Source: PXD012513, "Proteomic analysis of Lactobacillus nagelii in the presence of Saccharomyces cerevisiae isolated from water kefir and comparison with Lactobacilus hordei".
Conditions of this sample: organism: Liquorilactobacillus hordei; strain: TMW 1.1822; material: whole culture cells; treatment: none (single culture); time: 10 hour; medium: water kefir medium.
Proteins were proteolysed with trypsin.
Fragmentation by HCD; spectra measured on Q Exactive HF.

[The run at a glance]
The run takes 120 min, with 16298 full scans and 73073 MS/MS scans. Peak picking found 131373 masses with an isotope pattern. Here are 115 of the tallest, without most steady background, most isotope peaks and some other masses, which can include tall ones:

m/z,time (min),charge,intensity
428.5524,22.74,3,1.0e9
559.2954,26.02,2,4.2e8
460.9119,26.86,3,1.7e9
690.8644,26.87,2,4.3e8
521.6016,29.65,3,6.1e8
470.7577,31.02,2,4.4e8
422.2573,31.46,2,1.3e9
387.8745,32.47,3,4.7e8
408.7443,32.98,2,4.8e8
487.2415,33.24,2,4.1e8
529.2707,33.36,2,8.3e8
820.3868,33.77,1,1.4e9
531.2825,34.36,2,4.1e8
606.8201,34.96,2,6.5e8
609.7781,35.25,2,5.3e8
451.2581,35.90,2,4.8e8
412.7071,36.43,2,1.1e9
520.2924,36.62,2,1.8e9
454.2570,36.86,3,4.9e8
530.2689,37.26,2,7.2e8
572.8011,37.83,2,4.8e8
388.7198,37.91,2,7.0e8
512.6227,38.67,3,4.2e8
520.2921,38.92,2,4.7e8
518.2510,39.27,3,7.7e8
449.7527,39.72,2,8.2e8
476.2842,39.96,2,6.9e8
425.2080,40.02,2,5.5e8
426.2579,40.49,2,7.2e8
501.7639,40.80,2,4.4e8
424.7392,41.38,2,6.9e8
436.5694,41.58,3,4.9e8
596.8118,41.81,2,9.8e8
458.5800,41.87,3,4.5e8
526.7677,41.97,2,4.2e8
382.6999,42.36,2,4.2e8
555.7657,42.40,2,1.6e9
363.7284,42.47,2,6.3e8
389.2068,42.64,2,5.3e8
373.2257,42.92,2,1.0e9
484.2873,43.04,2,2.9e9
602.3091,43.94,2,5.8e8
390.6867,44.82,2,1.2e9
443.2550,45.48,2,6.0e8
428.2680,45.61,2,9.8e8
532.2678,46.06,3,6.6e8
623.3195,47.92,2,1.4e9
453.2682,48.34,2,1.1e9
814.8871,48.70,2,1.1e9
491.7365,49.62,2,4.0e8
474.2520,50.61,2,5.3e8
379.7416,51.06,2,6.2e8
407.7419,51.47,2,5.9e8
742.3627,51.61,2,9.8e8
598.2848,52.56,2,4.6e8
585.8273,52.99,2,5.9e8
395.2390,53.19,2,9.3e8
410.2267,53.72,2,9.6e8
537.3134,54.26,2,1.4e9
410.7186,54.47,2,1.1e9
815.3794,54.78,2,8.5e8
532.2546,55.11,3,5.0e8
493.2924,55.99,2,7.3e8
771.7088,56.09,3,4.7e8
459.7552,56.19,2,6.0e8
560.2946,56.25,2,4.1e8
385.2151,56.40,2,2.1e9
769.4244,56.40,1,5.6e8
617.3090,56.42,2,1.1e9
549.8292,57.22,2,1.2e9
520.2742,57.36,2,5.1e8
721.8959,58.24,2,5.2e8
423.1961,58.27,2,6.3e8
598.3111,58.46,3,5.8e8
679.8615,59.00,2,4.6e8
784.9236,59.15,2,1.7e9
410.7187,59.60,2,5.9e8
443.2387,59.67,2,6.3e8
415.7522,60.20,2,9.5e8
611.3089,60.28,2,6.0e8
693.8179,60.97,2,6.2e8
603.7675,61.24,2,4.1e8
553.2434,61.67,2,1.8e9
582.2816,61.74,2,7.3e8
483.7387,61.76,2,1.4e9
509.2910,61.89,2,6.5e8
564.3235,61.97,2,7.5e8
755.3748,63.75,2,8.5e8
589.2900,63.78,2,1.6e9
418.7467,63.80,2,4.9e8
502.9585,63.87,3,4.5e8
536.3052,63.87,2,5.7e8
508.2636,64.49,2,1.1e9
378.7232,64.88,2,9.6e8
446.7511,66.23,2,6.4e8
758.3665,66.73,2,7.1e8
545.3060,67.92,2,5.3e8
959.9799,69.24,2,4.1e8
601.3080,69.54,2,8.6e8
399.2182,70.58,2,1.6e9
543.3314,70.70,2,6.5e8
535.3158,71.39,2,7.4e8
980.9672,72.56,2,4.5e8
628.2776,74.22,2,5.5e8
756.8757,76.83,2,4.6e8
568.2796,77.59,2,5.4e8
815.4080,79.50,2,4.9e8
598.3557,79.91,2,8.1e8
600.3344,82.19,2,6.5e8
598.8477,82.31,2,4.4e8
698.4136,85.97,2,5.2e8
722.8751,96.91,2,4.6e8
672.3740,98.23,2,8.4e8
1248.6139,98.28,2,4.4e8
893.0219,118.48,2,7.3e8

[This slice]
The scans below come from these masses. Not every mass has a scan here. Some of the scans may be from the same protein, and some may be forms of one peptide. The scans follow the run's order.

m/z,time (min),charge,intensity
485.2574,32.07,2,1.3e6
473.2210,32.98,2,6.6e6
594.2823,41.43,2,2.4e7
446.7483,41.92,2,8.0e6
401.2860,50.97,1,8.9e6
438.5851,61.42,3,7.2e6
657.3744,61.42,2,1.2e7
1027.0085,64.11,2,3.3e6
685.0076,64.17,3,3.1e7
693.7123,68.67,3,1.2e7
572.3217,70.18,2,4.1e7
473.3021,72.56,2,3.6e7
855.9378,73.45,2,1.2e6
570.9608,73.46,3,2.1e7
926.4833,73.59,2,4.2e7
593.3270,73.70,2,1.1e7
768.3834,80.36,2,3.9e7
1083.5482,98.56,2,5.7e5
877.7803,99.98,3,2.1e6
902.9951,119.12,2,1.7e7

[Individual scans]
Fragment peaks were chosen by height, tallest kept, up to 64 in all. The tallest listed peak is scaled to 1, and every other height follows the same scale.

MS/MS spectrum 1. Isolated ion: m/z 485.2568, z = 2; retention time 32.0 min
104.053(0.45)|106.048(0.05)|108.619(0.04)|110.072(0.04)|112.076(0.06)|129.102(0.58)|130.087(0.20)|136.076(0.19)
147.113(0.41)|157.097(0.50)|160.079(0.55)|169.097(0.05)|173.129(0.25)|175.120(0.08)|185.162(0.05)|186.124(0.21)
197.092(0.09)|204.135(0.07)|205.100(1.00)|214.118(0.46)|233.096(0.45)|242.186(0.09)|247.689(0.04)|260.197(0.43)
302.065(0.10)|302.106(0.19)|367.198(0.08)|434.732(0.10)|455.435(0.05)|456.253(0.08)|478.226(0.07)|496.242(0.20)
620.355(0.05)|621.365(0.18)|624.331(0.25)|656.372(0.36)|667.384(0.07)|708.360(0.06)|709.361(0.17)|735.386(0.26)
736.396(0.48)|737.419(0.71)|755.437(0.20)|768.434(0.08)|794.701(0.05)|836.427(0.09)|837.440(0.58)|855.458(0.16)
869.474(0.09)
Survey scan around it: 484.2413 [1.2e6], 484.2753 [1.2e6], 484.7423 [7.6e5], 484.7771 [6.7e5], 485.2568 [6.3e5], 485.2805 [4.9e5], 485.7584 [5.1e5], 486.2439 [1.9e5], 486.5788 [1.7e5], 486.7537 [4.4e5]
Match: TMLKEYGK - firm, 99%
Peak identities: 104.053 -> immonium M, 129.102 -> y1-H2O, 130.087 -> y1-NH3, 136.076 -> immonium Y, 147.113 -> y1, 186.124 -> y2-H2O, 204.135 -> y2, 205.100 -> a2, 233.096 -> b2, 367.198 -> y3, 434.732 -> y7 2+, 478.226 -> y4-H2O, 496.242 -> y4, 624.331 -> y5, 737.419 -> y6

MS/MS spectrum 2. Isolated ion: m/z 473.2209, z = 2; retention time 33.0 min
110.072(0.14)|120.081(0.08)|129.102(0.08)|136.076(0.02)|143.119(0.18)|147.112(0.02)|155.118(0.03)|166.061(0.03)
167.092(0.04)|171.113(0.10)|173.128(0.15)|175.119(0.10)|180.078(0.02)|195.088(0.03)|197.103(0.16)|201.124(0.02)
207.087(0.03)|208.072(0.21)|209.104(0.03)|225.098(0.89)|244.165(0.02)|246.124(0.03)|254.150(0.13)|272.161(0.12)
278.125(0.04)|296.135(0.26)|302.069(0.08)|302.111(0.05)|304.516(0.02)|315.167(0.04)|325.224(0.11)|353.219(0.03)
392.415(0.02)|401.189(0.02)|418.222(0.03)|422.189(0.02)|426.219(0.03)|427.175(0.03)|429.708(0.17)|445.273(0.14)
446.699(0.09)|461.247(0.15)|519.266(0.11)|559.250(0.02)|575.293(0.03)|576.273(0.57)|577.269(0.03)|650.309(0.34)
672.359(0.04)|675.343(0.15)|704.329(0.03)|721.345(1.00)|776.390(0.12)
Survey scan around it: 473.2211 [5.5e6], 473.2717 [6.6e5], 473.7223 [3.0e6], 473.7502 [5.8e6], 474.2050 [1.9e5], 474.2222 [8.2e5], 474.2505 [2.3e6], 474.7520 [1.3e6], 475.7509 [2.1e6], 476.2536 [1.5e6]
Match: SHAMTGWR - firm, 99%
Peak identities: 110.072 -> immonium H, 175.119 -> y1, 197.103 -> a2, 207.087 -> b2-H2O, 209.104 -> HA internal, 225.098 -> b2, 278.125 -> b3-H2O, 296.135 -> b3, 401.189 -> y3-NH3, 418.222 -> y3, 427.175 -> b4, 429.708 -> y7 2+, 519.266 -> y4, 650.309 -> y5, 721.345 -> y6

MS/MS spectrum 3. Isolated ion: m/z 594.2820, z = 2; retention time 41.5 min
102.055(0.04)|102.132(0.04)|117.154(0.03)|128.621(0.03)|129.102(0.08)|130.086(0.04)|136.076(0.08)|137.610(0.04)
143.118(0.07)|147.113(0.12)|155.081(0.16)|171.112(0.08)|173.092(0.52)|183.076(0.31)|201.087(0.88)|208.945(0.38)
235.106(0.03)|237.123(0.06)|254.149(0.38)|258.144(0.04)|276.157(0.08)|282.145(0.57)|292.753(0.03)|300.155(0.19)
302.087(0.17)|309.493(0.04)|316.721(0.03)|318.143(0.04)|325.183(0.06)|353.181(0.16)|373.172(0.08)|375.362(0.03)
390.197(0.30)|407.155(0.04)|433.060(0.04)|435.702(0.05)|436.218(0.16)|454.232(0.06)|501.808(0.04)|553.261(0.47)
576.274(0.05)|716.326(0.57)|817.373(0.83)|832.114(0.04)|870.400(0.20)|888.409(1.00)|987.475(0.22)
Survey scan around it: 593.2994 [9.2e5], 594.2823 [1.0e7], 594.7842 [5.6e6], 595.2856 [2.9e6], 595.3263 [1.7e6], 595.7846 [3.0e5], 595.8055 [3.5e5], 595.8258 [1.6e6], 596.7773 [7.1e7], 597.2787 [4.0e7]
Match: EAVATYYNEK - firm, 99%
Peak identities: 102.055 -> a1, 129.102 -> y1-H2O, 130.086 -> y1-NH3, 136.076 -> immonium Y, 143.118 -> AV-CO internal, 147.113 -> y1, 171.112 -> AV internal, 173.092 -> a2, 183.076 -> b2-H2O, 201.087 -> b2, 258.144 -> y2-H2O, 276.157 -> y2, 282.145 -> b3-H2O, 300.155 -> b3, 353.181 -> b4-H2O, 373.172 -> y3-NH3, 390.197 -> y3, 407.155 -> YNE internal, 435.702 -> y7-H2O 2+, 454.232 -> b5-H2O, 553.261 -> y4, 716.326 -> y5, 817.373 -> y6, 870.400 -> y7-H2O, 888.409 -> y7, 987.475 -> y8

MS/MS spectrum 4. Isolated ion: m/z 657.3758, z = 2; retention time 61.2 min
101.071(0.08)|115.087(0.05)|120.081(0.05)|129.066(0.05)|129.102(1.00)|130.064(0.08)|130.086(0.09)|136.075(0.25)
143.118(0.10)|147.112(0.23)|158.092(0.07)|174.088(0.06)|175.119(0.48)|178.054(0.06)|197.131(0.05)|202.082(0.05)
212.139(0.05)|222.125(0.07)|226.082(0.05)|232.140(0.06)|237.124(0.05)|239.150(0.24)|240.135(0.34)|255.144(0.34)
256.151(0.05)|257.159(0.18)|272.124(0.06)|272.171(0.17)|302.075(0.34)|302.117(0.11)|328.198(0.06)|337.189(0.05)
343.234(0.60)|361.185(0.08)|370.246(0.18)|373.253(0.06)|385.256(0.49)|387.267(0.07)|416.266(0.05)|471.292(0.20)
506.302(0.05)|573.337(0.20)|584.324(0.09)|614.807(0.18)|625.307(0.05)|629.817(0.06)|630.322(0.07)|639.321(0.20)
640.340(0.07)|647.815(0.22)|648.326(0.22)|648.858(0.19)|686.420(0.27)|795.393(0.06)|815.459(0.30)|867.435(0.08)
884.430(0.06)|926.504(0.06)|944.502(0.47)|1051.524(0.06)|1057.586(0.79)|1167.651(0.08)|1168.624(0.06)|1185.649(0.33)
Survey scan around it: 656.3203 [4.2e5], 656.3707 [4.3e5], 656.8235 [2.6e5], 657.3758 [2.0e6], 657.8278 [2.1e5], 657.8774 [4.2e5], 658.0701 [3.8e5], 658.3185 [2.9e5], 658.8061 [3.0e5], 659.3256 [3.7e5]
Match: KQIEELAEVVR - firm, 99%
Peak identities: 101.071 -> immonium Q, 158.092 -> y1-NH3, 175.119 -> y1, 239.150 -> b2-H2O, 240.135 -> b2-NH3, 257.159 -> b2, 370.246 -> b3, 373.253 -> y3, 573.337 -> y5, 584.324 -> y10-H2O 2+, 648.858 -> parent-NH3 2+, 686.420 -> y6, 815.459 -> y7, 926.504 -> y8-H2O, 944.502 -> y8, 1057.586 -> y9, 1167.651 -> y10-H2O, 1168.624 -> y10-NH3, 1185.649 -> y10

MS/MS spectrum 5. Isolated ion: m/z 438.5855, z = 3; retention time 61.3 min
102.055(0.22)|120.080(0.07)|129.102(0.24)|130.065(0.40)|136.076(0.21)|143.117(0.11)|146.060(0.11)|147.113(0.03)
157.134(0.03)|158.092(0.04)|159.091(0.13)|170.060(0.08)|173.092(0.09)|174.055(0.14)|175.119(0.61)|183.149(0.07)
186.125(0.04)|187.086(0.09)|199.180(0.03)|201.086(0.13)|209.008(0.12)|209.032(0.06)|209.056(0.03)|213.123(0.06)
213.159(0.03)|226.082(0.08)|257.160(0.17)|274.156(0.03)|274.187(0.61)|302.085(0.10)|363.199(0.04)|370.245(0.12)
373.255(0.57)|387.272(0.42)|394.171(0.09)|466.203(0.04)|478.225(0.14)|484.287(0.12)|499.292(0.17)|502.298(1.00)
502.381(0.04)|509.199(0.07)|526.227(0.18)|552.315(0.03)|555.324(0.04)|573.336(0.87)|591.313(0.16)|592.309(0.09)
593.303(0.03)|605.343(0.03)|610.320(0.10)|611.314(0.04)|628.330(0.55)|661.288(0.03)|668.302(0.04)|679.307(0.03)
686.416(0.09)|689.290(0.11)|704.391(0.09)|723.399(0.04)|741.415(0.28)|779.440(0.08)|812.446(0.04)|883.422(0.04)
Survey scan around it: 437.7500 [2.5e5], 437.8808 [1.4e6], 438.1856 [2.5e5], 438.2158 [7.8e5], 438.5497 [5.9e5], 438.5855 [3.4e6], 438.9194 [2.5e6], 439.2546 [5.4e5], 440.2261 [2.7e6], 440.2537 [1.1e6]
The same neutral mass as scan 4, in a different charge state and at about the same time. The peaks in common include that scan's b2, b3, y1, y3, y5 and y6.
Match: KQIEELAEVVR - firm, 99%
Peak identities: 102.055 -> immonium E, 120.080 -> b2-H2O 2+, 158.092 -> y1-NH3, 173.092 -> AE-CO internal, 175.119 -> y1, 201.086 -> AE internal, 257.160 -> b2, 274.187 -> y2, 370.245 -> b3, 373.255 -> y3, 484.287 -> y4-H2O, 499.292 -> b4, 502.298 -> y4, 555.324 -> y5-H2O, 573.336 -> y5, 610.320 -> b5-H2O, 628.330 -> b5, 686.416 -> y6, 723.399 -> b6-H2O, 741.415 -> b6, 812.446 -> b7

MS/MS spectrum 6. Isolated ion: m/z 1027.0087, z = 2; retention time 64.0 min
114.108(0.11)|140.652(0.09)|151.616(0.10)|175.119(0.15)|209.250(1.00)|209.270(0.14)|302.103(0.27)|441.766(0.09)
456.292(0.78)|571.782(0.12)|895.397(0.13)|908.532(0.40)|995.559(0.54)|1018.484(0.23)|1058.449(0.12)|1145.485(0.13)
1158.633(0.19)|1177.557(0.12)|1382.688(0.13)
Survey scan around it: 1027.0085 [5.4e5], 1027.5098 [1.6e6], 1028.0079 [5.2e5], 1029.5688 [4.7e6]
Match: AIEDNQSHYSPNAGIPALR - good, 90%
Peak identities: 175.119 -> y1, 456.292 -> y4, 895.397 -> b8, 908.532 -> y9, 995.559 -> y10, 1018.484 -> parent-NH3 2+, 1058.449 -> b9, 1145.485 -> b10, 1158.633 -> y11

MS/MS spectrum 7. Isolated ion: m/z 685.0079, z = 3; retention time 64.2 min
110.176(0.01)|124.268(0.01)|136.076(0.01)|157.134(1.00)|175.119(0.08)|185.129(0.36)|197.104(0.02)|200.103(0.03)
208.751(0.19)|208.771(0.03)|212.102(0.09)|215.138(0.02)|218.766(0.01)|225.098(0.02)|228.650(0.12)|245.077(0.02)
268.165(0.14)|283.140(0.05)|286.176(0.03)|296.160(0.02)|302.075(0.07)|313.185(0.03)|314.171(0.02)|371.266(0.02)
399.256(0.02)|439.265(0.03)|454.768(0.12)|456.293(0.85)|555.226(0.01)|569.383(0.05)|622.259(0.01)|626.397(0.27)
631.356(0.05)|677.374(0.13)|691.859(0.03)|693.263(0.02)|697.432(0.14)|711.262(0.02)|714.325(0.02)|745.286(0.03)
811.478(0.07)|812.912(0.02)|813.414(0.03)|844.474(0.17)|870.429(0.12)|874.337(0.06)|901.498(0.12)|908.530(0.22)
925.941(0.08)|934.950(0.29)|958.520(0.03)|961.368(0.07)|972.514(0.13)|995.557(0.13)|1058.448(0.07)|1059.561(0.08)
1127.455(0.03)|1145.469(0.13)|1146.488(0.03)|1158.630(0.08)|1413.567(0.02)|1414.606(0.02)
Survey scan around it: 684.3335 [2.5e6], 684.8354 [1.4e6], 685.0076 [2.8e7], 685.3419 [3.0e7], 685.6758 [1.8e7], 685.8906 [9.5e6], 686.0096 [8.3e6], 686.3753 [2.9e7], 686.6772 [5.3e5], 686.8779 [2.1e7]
The same neutral mass as scan 6, in a different charge state and at about the same time. The peaks in common include scan 6's b9, b10, y1, y4, y9, y10 and y11.
Match: AIEDNQSHYSPNAGIPALR - firm, 99%
Peak identities: 136.076 -> immonium Y, 157.134 -> a2, 175.119 -> y1, 185.129 -> b2, 197.104 -> SH-CO internal, 212.102 -> PN internal, 225.098 -> SH internal, 228.650 -> y4 2+, 245.077 -> ED internal, 268.165 -> GIP internal, 283.140 -> PNA internal, 286.176 -> a3, 296.160 -> b3-H2O, 314.171 -> b3, 439.265 -> y4-NH3, 454.768 -> y9 2+, 456.293 -> y4, 569.383 -> y5, 626.397 -> y6, 691.859 -> y13 2+, 697.432 -> y7, 714.325 -> b13 2+, 811.478 -> y8, 812.912 -> y15 2+, 813.414 -> y15 2+ iso1, 870.429 -> y16 2+, 908.530 -> y9, 925.941 -> y17-H2O 2+, 934.950 -> y17 2+, 995.557 -> y10, 1058.448 -> b9, 1127.455 -> b10-H2O, 1145.469 -> b10, 1158.630 -> y11

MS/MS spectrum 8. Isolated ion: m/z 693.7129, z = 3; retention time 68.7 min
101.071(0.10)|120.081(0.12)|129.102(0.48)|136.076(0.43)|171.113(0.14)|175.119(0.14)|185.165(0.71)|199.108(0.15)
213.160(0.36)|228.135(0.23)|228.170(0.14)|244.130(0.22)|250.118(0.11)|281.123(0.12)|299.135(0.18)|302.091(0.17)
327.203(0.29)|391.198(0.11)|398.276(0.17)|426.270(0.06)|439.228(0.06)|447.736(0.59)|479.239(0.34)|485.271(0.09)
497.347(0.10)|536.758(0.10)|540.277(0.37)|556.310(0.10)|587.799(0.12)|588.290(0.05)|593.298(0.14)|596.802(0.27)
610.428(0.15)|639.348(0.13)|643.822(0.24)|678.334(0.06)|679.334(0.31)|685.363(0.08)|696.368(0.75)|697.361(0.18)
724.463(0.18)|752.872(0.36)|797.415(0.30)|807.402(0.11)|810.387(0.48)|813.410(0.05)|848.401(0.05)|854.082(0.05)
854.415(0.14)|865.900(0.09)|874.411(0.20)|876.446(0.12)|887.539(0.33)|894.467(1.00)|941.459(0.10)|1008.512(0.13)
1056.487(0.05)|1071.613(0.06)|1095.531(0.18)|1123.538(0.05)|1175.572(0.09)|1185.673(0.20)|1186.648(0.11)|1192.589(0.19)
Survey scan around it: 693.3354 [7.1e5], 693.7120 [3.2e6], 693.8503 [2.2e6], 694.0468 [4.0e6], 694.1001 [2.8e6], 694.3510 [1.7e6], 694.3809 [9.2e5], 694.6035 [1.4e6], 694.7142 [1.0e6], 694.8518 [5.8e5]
Match: VKAVVLNYPSNPTGVTYTR - firm, 99%
Peak identities: 136.076 -> immonium Y, 171.113 -> AV internal, 175.119 -> y1, 185.165 -> VL-CO internal, 199.108 -> PT internal, 213.160 -> VL internal, 228.135 -> LN internal, 228.170 -> b2, 281.123 -> PSN-H2O internal, 299.135 -> PSN internal, 327.203 -> VLN internal, 391.198 -> LNY internal, 398.276 -> b4, 426.270 -> VVLN internal, 439.228 -> y3, 447.736 -> y8 2+, 497.347 -> b5, 540.277 -> y4, 587.799 -> y11-H2O 2+, 588.290 -> y11-NH3 2+, 596.802 -> y11 2+, 610.428 -> b6, 639.348 -> y5, 678.334 -> y12 2+, 679.334 -> y6-NH3, 696.368 -> y6, 724.463 -> b7, 797.415 -> y7, 876.446 -> y8-H2O, 887.539 -> b8, 894.467 -> y8, 1008.512 -> y9, 1071.613 -> b10, 1095.531 -> y10, 1175.572 -> y11-NH3, 1185.673 -> b11, 1192.589 -> y11

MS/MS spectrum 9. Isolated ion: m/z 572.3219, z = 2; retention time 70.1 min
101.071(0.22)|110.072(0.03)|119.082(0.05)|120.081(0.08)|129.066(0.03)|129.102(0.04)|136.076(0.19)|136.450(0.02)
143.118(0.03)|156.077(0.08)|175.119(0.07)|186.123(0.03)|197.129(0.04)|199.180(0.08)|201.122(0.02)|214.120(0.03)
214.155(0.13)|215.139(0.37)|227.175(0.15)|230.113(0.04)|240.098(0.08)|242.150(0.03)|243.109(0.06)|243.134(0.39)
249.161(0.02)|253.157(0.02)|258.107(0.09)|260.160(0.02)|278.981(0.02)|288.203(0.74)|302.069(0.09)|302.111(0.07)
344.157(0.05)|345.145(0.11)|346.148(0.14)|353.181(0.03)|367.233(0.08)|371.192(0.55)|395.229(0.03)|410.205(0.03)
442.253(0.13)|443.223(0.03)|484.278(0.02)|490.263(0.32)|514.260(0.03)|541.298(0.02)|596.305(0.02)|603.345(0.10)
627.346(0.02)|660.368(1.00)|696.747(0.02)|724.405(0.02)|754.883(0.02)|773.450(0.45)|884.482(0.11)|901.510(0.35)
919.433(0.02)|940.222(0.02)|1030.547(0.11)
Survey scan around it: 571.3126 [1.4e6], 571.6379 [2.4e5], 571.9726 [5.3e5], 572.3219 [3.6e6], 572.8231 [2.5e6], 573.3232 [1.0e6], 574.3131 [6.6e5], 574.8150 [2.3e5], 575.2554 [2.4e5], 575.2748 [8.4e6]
Match: IEQIGISDIR - firm, 99%
Peak identities: 101.071 -> immonium Q, 175.119 -> y1, 201.122 -> IS internal, 214.155 -> QI-CO internal, 215.139 -> a2, 240.098 -> EQ-H2O internal, 242.150 -> QI internal, 243.134 -> b2, 258.107 -> EQ internal, 288.203 -> y2, 353.181 -> b3-H2O, 371.192 -> b3, 442.253 -> y8-H2O 2+, 484.278 -> b4, 490.263 -> y4, 541.298 -> b5, 603.345 -> y5, 660.368 -> y6, 773.450 -> y7, 884.482 -> y8-NH3, 901.510 -> y8, 1030.547 -> y9
Looks chimeric with: TQNVVMGDKLIAVTSH, charge 3, m/z 571.64; its peaks: 156.077 -> y1, 230.113 -> b2, 243.109 -> y2, 344.157 -> b3, 443.223 -> b4, 514.260 -> y5, 627.346 -> y6

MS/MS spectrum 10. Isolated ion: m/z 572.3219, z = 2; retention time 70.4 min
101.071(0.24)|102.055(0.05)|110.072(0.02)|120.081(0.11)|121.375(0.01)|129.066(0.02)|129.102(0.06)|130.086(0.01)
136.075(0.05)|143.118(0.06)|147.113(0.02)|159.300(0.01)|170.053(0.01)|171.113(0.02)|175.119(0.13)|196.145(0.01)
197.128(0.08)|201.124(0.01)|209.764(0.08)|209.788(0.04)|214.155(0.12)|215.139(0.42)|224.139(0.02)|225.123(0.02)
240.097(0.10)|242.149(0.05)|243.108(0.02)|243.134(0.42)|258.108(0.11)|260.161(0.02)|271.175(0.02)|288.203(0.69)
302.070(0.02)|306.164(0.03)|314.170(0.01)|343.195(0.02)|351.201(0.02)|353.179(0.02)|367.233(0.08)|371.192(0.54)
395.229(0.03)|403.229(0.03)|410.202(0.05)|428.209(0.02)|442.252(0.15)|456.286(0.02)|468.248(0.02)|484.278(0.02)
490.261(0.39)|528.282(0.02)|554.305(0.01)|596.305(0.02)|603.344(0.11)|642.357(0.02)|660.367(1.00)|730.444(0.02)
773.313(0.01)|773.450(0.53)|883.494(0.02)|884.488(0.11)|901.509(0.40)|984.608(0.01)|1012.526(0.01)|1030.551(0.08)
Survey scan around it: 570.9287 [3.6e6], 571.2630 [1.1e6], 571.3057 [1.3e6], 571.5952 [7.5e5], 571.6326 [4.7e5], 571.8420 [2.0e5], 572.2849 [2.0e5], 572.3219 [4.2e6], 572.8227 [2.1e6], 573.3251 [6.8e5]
The same precursor as scan 9 and at about the same time. Recurring here: that scan's y1, y2, y4, y5, y6, y7, y8 and y9.
Match: IEQIGISDIR - firm, 99%
Peak identities: 101.071 -> immonium Q, 102.055 -> immonium E, 143.118 -> IG-CO internal, 171.113 -> IG internal, 175.119 -> y1, 201.124 -> IS internal, 214.155 -> QI-CO internal, 215.139 -> a2, 225.123 -> b2-H2O, 240.097 -> EQ-H2O internal, 242.149 -> QI internal, 243.134 -> b2, 258.108 -> EQ internal, 271.175 -> y2-NH3, 288.203 -> y2, 343.195 -> a3, 353.179 -> b3-H2O, 371.192 -> b3, 403.229 -> y3, 442.252 -> y8-H2O 2+, 484.278 -> b4, 490.261 -> y4, 603.344 -> y5, 642.357 -> y6-H2O, 660.367 -> y6, 773.450 -> y7, 883.494 -> y8-H2O, 884.488 -> y8-NH3, 901.509 -> y8, 1030.551 -> y9

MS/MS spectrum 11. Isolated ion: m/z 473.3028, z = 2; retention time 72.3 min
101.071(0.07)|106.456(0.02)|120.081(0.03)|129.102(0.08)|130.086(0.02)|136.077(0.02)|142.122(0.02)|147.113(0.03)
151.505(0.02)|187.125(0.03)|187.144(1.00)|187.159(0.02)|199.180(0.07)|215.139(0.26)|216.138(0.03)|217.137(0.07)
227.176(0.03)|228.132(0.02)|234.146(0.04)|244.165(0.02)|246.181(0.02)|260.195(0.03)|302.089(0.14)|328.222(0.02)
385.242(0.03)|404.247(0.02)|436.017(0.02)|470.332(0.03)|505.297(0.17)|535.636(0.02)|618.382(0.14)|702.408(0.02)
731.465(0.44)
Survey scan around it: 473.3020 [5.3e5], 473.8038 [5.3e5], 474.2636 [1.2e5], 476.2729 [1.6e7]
Match: TILITGLSK - fair, 80% or TILLTGLSK - speculative, 20%
Peak identities under the best match: 129.102 -> y1-H2O, 130.086 -> y1-NH3, 147.113 -> y1, 187.144 -> a2, 199.180 -> IL-CO internal, 215.139 -> b2, 227.176 -> IL internal, 234.146 -> y2, 328.222 -> b3, 385.242 -> LITG internal, 404.247 -> y4, 505.297 -> y5, 618.382 -> y6, 731.465 -> y7

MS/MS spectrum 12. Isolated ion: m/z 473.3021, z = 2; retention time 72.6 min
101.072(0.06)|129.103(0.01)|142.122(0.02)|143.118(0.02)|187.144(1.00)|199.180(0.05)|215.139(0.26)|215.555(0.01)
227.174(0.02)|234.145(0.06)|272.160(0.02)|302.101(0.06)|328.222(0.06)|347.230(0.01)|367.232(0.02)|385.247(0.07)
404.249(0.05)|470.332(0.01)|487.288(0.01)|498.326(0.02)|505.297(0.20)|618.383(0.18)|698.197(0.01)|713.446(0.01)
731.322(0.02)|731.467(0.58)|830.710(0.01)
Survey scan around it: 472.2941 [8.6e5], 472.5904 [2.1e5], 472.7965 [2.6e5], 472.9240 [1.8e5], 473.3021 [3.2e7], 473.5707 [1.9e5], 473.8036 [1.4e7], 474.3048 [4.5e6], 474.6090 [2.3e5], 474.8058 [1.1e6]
Match: TILITGLSK - fair, 80% or TILLTGLSK - speculative, 20%
Peak identities under the best match: 129.103 -> y1-H2O, 187.144 -> a2, 199.180 -> IL-CO internal, 215.139 -> b2, 227.174 -> IL internal, 234.145 -> y2, 272.160 -> ITG internal, 328.222 -> b3, 347.230 -> y3, 385.247 -> LITG internal, 404.249 -> y4, 487.288 -> y5-H2O, 505.297 -> y5, 618.383 -> y6, 731.467 -> y7

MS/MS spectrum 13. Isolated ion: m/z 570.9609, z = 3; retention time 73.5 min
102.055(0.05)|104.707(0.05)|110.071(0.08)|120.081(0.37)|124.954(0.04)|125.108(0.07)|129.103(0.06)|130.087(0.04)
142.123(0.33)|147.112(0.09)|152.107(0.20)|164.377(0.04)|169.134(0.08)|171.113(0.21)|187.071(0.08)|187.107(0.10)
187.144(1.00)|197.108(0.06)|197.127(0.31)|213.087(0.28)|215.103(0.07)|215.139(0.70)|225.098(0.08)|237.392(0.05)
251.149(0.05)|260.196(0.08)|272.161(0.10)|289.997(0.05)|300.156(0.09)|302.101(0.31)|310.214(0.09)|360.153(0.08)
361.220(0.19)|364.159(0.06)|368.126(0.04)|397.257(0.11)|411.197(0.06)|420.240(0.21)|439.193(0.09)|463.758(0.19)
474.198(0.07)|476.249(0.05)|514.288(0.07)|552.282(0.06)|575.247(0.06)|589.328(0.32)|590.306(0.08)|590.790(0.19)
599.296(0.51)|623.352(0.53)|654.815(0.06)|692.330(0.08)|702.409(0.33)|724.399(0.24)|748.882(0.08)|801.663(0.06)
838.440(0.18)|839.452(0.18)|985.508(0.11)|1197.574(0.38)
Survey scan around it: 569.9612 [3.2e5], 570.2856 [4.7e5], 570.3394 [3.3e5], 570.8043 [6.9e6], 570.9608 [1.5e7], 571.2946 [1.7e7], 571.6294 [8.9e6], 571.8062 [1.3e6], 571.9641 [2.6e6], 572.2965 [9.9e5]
Match: LTLGEPDFNTPEHIK - firm, 99%
Peak identities: 102.055 -> immonium E, 110.071 -> immonium H, 120.081 -> immonium F, 129.103 -> y1-H2O, 130.087 -> y1-NH3, 147.112 -> y1, 171.113 -> LG internal, 187.071 -> GE internal, 187.144 -> a2, 197.127 -> b2-H2O, 213.087 -> PD internal, 215.139 -> b2, 251.149 -> HI internal, 260.196 -> y2, 272.161 -> TLG internal, 300.156 -> LGE internal, 310.214 -> b3-H2O, 360.153 -> PDF internal, 364.159 -> PEH internal, 397.257 -> y3, 474.198 -> PDFN internal, 514.288 -> b5, 575.247 -> PDFNT internal, 590.790 -> y10-NH3 2+, 599.296 -> y10 2+, 623.352 -> y5, 654.815 -> y11-H2O 2+, 692.330 -> y12 2+, 724.399 -> y6, 838.440 -> y7, 985.508 -> y8, 1197.574 -> y10

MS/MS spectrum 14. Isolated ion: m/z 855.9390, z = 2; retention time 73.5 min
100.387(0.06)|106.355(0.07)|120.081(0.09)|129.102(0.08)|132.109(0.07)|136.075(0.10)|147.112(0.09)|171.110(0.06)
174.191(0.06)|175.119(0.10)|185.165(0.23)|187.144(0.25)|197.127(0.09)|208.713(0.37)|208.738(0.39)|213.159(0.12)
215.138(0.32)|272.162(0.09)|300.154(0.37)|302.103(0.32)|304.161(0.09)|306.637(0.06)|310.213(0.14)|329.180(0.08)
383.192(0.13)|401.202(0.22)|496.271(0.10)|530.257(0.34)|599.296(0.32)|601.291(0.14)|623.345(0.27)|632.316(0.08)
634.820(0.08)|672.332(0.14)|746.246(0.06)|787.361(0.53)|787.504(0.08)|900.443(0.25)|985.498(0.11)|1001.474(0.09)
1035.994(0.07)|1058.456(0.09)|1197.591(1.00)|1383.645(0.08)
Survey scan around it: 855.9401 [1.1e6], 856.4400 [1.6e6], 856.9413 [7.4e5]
The same neutral mass as scan 13, in a different charge state and at about the same time. The peaks in common include that scan's b2, y1, y5, y8, y10 and y10 2+.
Match: LTLGEPDFNTPEHIK - good, 90%
Peak identities: 120.081 -> immonium F, 129.102 -> y1-H2O, 147.112 -> y1, 187.144 -> a2, 197.127 -> b2-H2O, 215.138 -> b2, 300.154 -> LGE internal, 310.213 -> b3-H2O, 401.202 -> TLGE internal, 496.271 -> b5-H2O, 599.296 -> y10 2+, 623.345 -> y5, 985.498 -> y8, 1197.591 -> y10, 1383.645 -> y12

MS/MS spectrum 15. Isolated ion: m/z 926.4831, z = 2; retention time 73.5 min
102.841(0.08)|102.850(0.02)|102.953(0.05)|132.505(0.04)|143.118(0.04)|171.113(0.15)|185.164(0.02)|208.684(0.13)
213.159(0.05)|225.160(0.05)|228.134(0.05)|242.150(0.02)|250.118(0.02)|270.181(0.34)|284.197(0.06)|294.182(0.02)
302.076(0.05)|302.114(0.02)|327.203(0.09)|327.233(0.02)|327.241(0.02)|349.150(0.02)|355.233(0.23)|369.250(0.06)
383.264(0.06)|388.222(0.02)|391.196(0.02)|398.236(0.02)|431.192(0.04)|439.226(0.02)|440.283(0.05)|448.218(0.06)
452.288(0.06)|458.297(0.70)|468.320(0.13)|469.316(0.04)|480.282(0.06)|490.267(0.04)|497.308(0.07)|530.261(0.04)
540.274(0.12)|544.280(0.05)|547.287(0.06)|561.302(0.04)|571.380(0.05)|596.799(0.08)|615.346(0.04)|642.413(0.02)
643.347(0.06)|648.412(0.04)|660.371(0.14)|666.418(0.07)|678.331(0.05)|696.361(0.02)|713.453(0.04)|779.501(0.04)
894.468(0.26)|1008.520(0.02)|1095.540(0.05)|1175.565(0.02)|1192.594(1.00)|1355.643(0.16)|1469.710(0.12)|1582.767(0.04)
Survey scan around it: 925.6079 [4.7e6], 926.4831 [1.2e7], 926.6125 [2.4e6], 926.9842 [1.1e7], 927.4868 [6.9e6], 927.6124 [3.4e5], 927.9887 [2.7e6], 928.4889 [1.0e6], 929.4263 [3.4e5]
Relative to scan 8, this peptide measures about 227.17 Da lighter. Shared peaks include that scan's y4, y6, y8, y9, y10, y11, y11 2+ and y12 2+. Moved by the same mass: scan 8's b4 to 171.113 (b2 here), b5 to 270.181 (b3 here), b6 to 383.264 (b4 here), b7 to 497.308 (b5 here), b8 to 660.371 (b6 here).
Match: AVVLNYPSNPTGVTYTR - firm, 99%
Peak identities: 143.118 -> a2, 171.113 -> b2, 185.164 -> VL-CO internal, 213.159 -> VL internal, 228.134 -> LN internal, 270.181 -> b3, 327.203 -> VLN internal, 383.264 -> b4, 391.196 -> LNY internal, 439.226 -> y3, 469.316 -> a5, 480.282 -> b5-NH3, 490.267 -> VLNY internal, 497.308 -> b5, 540.274 -> y4, 596.799 -> y11 2+, 643.347 -> b6-NH3, 660.371 -> b6, 678.331 -> y12 2+, 696.361 -> y6, 894.468 -> y8, 1008.520 -> y9, 1095.540 -> y10, 1175.565 -> y11-NH3, 1192.594 -> y11, 1355.643 -> y12, 1469.710 -> y13, 1582.767 -> y14

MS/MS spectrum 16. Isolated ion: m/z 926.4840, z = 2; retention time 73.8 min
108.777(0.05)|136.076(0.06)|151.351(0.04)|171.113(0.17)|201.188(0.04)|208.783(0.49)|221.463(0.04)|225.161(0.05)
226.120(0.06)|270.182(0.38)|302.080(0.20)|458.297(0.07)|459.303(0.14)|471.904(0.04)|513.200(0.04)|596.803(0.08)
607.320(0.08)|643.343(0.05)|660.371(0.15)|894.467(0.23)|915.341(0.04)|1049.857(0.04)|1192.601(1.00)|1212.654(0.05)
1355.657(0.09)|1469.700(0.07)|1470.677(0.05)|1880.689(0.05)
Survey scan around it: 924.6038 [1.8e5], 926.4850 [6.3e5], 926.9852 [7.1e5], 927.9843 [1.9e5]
The same precursor as scan 15 and at about the same time. Shared peaks include scan 15's b2, b3, b6, y8, y11, y11 2+, y12 and y13.
Match: AVVLNYPSNPTGVTYTR - good, 90%
Peak identities: 136.076 -> immonium Y, 171.113 -> b2, 270.182 -> b3, 596.803 -> y11 2+, 643.343 -> b6-NH3, 660.371 -> b6, 894.467 -> y8, 1192.601 -> y11, 1355.657 -> y12, 1469.700 -> y13

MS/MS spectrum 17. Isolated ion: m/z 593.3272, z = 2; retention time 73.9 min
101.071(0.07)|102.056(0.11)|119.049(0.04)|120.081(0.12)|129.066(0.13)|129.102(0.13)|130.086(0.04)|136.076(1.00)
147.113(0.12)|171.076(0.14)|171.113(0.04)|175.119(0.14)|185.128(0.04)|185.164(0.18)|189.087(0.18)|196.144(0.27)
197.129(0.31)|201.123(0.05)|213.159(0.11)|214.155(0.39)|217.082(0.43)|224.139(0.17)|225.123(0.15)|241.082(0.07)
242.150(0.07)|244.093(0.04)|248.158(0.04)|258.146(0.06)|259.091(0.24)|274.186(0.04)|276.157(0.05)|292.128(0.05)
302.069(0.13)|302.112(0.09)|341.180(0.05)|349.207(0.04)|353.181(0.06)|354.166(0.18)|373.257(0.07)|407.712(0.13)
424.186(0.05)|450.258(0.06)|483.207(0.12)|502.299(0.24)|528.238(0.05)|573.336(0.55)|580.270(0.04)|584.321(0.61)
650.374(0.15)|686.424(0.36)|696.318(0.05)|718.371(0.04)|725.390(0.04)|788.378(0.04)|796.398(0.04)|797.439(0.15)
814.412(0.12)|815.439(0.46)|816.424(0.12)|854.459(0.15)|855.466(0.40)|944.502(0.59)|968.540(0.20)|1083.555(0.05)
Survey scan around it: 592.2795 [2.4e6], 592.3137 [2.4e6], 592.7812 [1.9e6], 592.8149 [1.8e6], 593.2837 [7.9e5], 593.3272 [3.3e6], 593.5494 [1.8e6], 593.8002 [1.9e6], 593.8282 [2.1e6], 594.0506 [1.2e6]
Compared with scan 5, this peptide measures about 128.09 Da lighter. The peaks in common include that scan's y1, y2, y3, y4, y5 and y6. Shifted by that mass: scan 5's b3 to 242.150 (b2 here).
Match: QIEELAEVVR - firm, 99%
Peak identities: 101.071 -> a1, 102.056 -> immonium E, 175.119 -> y1, 214.155 -> a2, 224.139 -> b2-H2O, 225.123 -> b2-NH3, 242.150 -> b2, 274.186 -> y2, 353.181 -> b3-H2O, 354.166 -> b3-NH3, 373.257 -> y3, 483.207 -> b4-NH3, 502.299 -> y4, 573.336 -> y5, 584.321 -> parent-H2O 2+, 686.424 -> y6, 944.502 -> y8

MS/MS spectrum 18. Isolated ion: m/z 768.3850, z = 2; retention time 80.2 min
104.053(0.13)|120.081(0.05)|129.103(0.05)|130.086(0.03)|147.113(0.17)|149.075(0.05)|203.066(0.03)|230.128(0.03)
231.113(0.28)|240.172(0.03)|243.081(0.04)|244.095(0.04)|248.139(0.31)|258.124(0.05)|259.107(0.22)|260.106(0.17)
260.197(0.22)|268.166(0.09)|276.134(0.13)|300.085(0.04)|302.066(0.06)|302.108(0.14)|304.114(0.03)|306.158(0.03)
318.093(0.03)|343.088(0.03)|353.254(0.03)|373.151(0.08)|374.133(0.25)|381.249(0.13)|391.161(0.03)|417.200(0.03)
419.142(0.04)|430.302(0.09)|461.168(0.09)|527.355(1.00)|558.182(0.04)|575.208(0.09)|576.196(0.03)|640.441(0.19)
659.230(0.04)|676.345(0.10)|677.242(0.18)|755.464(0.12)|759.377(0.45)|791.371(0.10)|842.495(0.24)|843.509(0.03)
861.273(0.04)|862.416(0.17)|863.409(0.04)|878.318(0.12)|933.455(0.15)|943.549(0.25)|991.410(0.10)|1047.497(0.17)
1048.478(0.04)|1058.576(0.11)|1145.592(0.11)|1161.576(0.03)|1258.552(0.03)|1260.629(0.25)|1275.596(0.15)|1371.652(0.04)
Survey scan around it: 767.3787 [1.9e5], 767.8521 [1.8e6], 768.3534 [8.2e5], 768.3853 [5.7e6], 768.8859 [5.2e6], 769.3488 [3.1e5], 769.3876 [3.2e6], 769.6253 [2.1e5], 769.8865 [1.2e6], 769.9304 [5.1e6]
Match: QFDSDTSDIPGIIK - firm, 99%
Peak identities: 120.081 -> immonium F, 129.103 -> y1-H2O, 130.086 -> y1-NH3, 147.113 -> y1, 203.066 -> DS internal, 248.139 -> a2, 258.124 -> b2-H2O, 259.107 -> b2-NH3, 260.197 -> y2, 268.166 -> IPG internal, 276.134 -> b2, 304.114 -> SDT internal, 318.093 -> DSD internal, 373.151 -> b3-H2O, 374.133 -> b3-NH3, 381.249 -> IPGI internal, 391.161 -> b3, 417.200 -> TSDI internal, 419.142 -> DSDT internal, 430.302 -> y4, 461.168 -> b4-NH3, 527.355 -> y5, 575.208 -> b5-H2O, 576.196 -> b5-NH3, 640.441 -> y6, 677.242 -> b6-NH3, 755.464 -> y7, 759.377 -> parent-H2O 2+, 842.495 -> y8, 878.318 -> b8-H2O, 943.549 -> y9, 991.410 -> b9-H2O, 1058.576 -> y10, 1145.592 -> y11, 1258.552 -> b12-H2O, 1260.629 -> y12, 1371.652 -> b13-H2O

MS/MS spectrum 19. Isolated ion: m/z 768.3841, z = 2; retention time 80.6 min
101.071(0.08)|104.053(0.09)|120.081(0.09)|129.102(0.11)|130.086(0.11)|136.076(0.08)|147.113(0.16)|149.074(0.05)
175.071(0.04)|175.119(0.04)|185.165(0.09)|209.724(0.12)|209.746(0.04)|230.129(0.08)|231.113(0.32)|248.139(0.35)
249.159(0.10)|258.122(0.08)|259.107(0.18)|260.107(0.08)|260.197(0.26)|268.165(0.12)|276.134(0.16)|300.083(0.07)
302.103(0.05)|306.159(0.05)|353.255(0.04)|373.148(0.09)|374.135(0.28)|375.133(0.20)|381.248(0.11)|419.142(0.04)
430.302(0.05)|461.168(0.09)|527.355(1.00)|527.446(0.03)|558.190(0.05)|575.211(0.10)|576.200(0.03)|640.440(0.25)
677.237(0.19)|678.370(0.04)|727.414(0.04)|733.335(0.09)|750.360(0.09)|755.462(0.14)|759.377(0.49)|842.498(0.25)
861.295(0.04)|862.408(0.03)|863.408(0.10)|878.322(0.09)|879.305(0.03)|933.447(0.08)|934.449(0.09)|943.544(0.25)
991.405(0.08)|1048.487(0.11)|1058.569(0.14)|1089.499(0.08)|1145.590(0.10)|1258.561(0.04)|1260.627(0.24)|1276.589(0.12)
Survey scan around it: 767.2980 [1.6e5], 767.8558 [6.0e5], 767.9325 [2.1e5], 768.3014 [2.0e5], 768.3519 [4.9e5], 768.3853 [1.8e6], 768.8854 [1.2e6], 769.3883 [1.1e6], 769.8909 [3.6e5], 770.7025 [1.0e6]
Same precursor as scan 18 and at about the same time. Recurring here: scan 18's y4, y5, y6, y7, y8, y9, y10 and y12.
Match: QFDSDTSDIPGIIK - firm, 99%
Peak identities: 101.071 -> a1, 120.081 -> immonium F, 129.102 -> y1-H2O, 130.086 -> y1-NH3, 147.113 -> y1, 248.139 -> a2, 258.122 -> b2-H2O, 259.107 -> b2-NH3, 260.197 -> y2, 268.165 -> IPG internal, 276.134 -> b2, 373.148 -> b3-H2O, 374.135 -> b3-NH3, 381.248 -> IPGI internal, 419.142 -> DSDT internal, 430.302 -> y4, 461.168 -> b4-NH3, 527.355 -> y5, 575.211 -> b5-H2O, 576.200 -> b5-NH3, 640.440 -> y6, 677.237 -> b6-NH3, 755.462 -> y7, 759.377 -> parent-H2O 2+, 842.498 -> y8, 878.322 -> b8-H2O, 879.305 -> b8-NH3, 943.544 -> y9, 991.405 -> b9-H2O, 1058.569 -> y10, 1258.561 -> b12-H2O, 1260.627 -> y12

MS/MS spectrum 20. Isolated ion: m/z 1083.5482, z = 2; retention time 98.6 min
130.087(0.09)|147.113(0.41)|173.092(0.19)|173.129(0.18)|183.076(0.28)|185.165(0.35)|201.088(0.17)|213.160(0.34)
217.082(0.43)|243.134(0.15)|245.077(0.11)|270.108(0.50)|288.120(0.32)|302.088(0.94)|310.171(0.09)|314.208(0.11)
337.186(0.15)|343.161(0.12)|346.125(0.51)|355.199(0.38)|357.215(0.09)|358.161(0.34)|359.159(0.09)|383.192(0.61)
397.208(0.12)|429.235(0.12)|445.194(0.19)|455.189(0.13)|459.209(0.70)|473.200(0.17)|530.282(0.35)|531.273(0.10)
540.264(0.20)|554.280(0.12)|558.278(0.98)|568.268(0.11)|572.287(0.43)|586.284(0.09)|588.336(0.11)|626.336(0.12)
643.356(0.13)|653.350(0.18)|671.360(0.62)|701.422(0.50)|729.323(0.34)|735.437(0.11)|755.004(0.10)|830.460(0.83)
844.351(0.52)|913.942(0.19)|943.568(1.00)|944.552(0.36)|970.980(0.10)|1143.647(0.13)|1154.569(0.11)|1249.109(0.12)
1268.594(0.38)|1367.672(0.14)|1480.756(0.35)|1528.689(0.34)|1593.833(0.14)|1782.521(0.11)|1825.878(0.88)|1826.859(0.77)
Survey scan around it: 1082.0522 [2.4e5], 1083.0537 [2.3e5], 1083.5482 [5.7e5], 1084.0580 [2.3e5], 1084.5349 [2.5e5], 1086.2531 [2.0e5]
Match: VNDGSVILVDTSDDGFVLTAK as its M+1 isotope - good, 90%
Peak identities: 130.087 -> y1-NH3, 147.113 -> y1, 455.189 -> b5-H2O, 473.200 -> b5, 735.437 -> y7, 1268.594 -> y12, 1367.672 -> y13, 1480.756 -> y14, 1593.833 -> y15

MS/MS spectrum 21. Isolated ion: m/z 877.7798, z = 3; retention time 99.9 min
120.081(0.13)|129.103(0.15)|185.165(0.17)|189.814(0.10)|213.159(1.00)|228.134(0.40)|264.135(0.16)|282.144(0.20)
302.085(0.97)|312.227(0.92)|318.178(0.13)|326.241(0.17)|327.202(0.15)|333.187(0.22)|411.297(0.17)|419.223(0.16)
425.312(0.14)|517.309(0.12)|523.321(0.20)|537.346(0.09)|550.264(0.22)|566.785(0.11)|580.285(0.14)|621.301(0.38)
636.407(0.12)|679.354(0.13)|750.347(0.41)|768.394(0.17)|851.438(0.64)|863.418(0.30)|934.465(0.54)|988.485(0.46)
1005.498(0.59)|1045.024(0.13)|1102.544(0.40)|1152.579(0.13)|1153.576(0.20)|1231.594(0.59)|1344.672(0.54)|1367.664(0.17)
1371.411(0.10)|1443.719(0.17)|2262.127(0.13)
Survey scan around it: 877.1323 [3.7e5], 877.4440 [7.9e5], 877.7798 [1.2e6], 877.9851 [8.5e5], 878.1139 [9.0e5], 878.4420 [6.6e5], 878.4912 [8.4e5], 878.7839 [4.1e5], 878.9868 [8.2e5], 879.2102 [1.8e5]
Match: SHQNLVTAPTTISQFAALEAMTNGK as its M+1 isotope - firm, 99%
Peak identities: 120.081 -> immonium F, 129.103 -> y1-H2O, 318.178 -> y3, 327.202 -> NLV internal, 419.223 -> y4, 550.264 -> y5, 566.785 -> b11-H2O 2+, 580.285 -> b5, 621.301 -> y6, 679.354 -> b6, 750.347 -> y7, 851.438 -> b8, 863.418 -> y8, 934.465 -> y9, 988.485 -> y10-NH3, 1005.498 -> y10, 1152.579 -> y11, 1153.576 -> y11 iso1, 1367.664 -> y13

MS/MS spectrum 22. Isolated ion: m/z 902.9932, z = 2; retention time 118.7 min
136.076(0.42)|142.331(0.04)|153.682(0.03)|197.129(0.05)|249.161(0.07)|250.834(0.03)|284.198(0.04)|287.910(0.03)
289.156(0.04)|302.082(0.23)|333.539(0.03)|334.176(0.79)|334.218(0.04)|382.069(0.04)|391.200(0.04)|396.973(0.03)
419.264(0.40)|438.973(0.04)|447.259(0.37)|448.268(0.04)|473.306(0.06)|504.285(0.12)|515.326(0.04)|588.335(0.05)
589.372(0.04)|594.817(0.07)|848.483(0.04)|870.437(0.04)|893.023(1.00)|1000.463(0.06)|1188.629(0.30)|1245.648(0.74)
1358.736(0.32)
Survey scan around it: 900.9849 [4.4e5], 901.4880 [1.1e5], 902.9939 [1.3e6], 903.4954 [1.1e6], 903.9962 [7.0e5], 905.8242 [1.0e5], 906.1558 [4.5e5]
Match: IGYILGPQDFIDQVVK - good, 90%
Peak identities: 136.076 -> immonium Y, 284.198 -> ILG internal, 334.176 -> b3, 419.264 -> a4, 447.259 -> b4, 473.306 -> y4, 588.335 -> y5, 594.817 -> y10 2+, 848.483 -> y7, 1188.629 -> y10, 1245.648 -> y11, 1358.736 -> y12

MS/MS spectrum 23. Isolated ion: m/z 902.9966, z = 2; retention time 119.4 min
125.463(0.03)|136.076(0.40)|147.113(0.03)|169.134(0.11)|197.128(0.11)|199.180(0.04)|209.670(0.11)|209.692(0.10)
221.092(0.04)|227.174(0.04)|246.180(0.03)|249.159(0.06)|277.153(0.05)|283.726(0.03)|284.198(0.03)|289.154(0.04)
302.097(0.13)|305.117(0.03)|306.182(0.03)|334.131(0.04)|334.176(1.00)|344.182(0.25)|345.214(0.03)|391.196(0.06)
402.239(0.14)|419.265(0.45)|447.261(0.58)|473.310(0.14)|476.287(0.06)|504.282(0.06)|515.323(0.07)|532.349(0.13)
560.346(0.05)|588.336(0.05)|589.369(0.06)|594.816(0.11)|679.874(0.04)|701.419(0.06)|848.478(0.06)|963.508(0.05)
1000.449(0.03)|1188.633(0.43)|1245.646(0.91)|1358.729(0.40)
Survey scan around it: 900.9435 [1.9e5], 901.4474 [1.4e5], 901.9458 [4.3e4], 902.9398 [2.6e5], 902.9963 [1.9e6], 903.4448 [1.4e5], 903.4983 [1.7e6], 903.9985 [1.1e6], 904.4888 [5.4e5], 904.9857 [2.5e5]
Same precursor as scan 22. Shared peaks include that scan's b4, y4, y5, y7, y10, y10 2+, y11 and y12.
Match: IGYILGPQDFIDQVVK - firm, 99%
Peak identities: 136.076 -> immonium Y, 147.113 -> y1, 199.180 -> IL-CO internal, 221.092 -> GY internal, 227.174 -> IL internal, 246.180 -> y2, 249.159 -> YI-CO internal, 277.153 -> YI internal, 284.198 -> ILG internal, 306.182 -> a3, 334.176 -> b3, 419.265 -> a4, 447.261 -> b4, 473.310 -> y4, 532.349 -> a5, 560.346 -> b5, 588.336 -> y5, 594.816 -> y10 2+, 679.874 -> y12 2+, 701.419 -> y6, 848.478 -> y7, 963.508 -> y8, 1188.633 -> y10, 1245.646 -> y11, 1358.729 -> y12

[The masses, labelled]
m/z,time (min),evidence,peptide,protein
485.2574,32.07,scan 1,TMLKEYGK,Aminotransferase (A0A3S6QNF0)
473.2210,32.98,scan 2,SHAMTGWR,Aminotransferase (A0A3S6QNF0)
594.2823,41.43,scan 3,EAVATYYNEK,Aminotransferase (A0A3S6QNF0)
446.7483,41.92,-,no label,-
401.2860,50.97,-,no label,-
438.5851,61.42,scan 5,KQIEELAEVVR,Aminotransferase (A0A3S6QNF0)
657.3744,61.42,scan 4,KQIEELAEVVR,Aminotransferase (A0A3S6QNF0)
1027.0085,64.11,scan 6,AIEDNQSHYSPNAGIPALR,Aminotransferase (A0A3S6QNF0)
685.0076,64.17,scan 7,AIEDNQSHYSPNAGIPALR,Aminotransferase (A0A3S6QNF0)
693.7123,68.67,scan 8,VKAVVLNYPSNPTGVTYTR,Aminotransferase (A0A3S6QNF0)
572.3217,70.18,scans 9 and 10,IEQIGISDIR,Aminotransferase (A0A3S6QNF0)
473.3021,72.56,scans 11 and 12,TILITGLSK (I or L uncertain),Aminotransferase (A0A3S6QNF0)
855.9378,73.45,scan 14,LTLGEPDFNTPEHIK,Aminotransferase (A0A3S6QNF0)
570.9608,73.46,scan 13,LTLGEPDFNTPEHIK,Aminotransferase (A0A3S6QNF0)
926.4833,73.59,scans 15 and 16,AVVLNYPSNPTGVTYTR,Aminotransferase (A0A3S6QNF0)
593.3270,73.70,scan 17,QIEELAEVVR,Aminotransferase (A0A3S6QNF0)
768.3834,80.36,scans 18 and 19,QFDSDTSDIPGIIK,Aminotransferase (A0A3S6QNF0)
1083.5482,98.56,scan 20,VNDGSVILVDTSDDGFVLTAK as its M+1 isotope,Aminotransferase (A0A3S6QNF0)
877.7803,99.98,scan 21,SHQNLVTAPTTISQFAALEAMTNGK as its M+1 isotope,Aminotransferase (A0A3S6QNF0)
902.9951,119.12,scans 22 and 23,IGYILGPQDFIDQVVK,Aminotransferase (A0A3S6QNF0)

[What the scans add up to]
- Scans 1, 2, 3, 4, 5, 6, 7, 8, 9, 10, 11, 12, 13, 14, 15, 16, 17, 18, 19, 20, 21, 22 and 23: 15 peptides of Aminotransferase (BSQ49_04260, A0A3S6QNF0, Liquorilactobacillus hordei). These scans cover residues 10-48, 54-82, 132-152, 166-195, 227-284 and 289-296 of its 388 residues.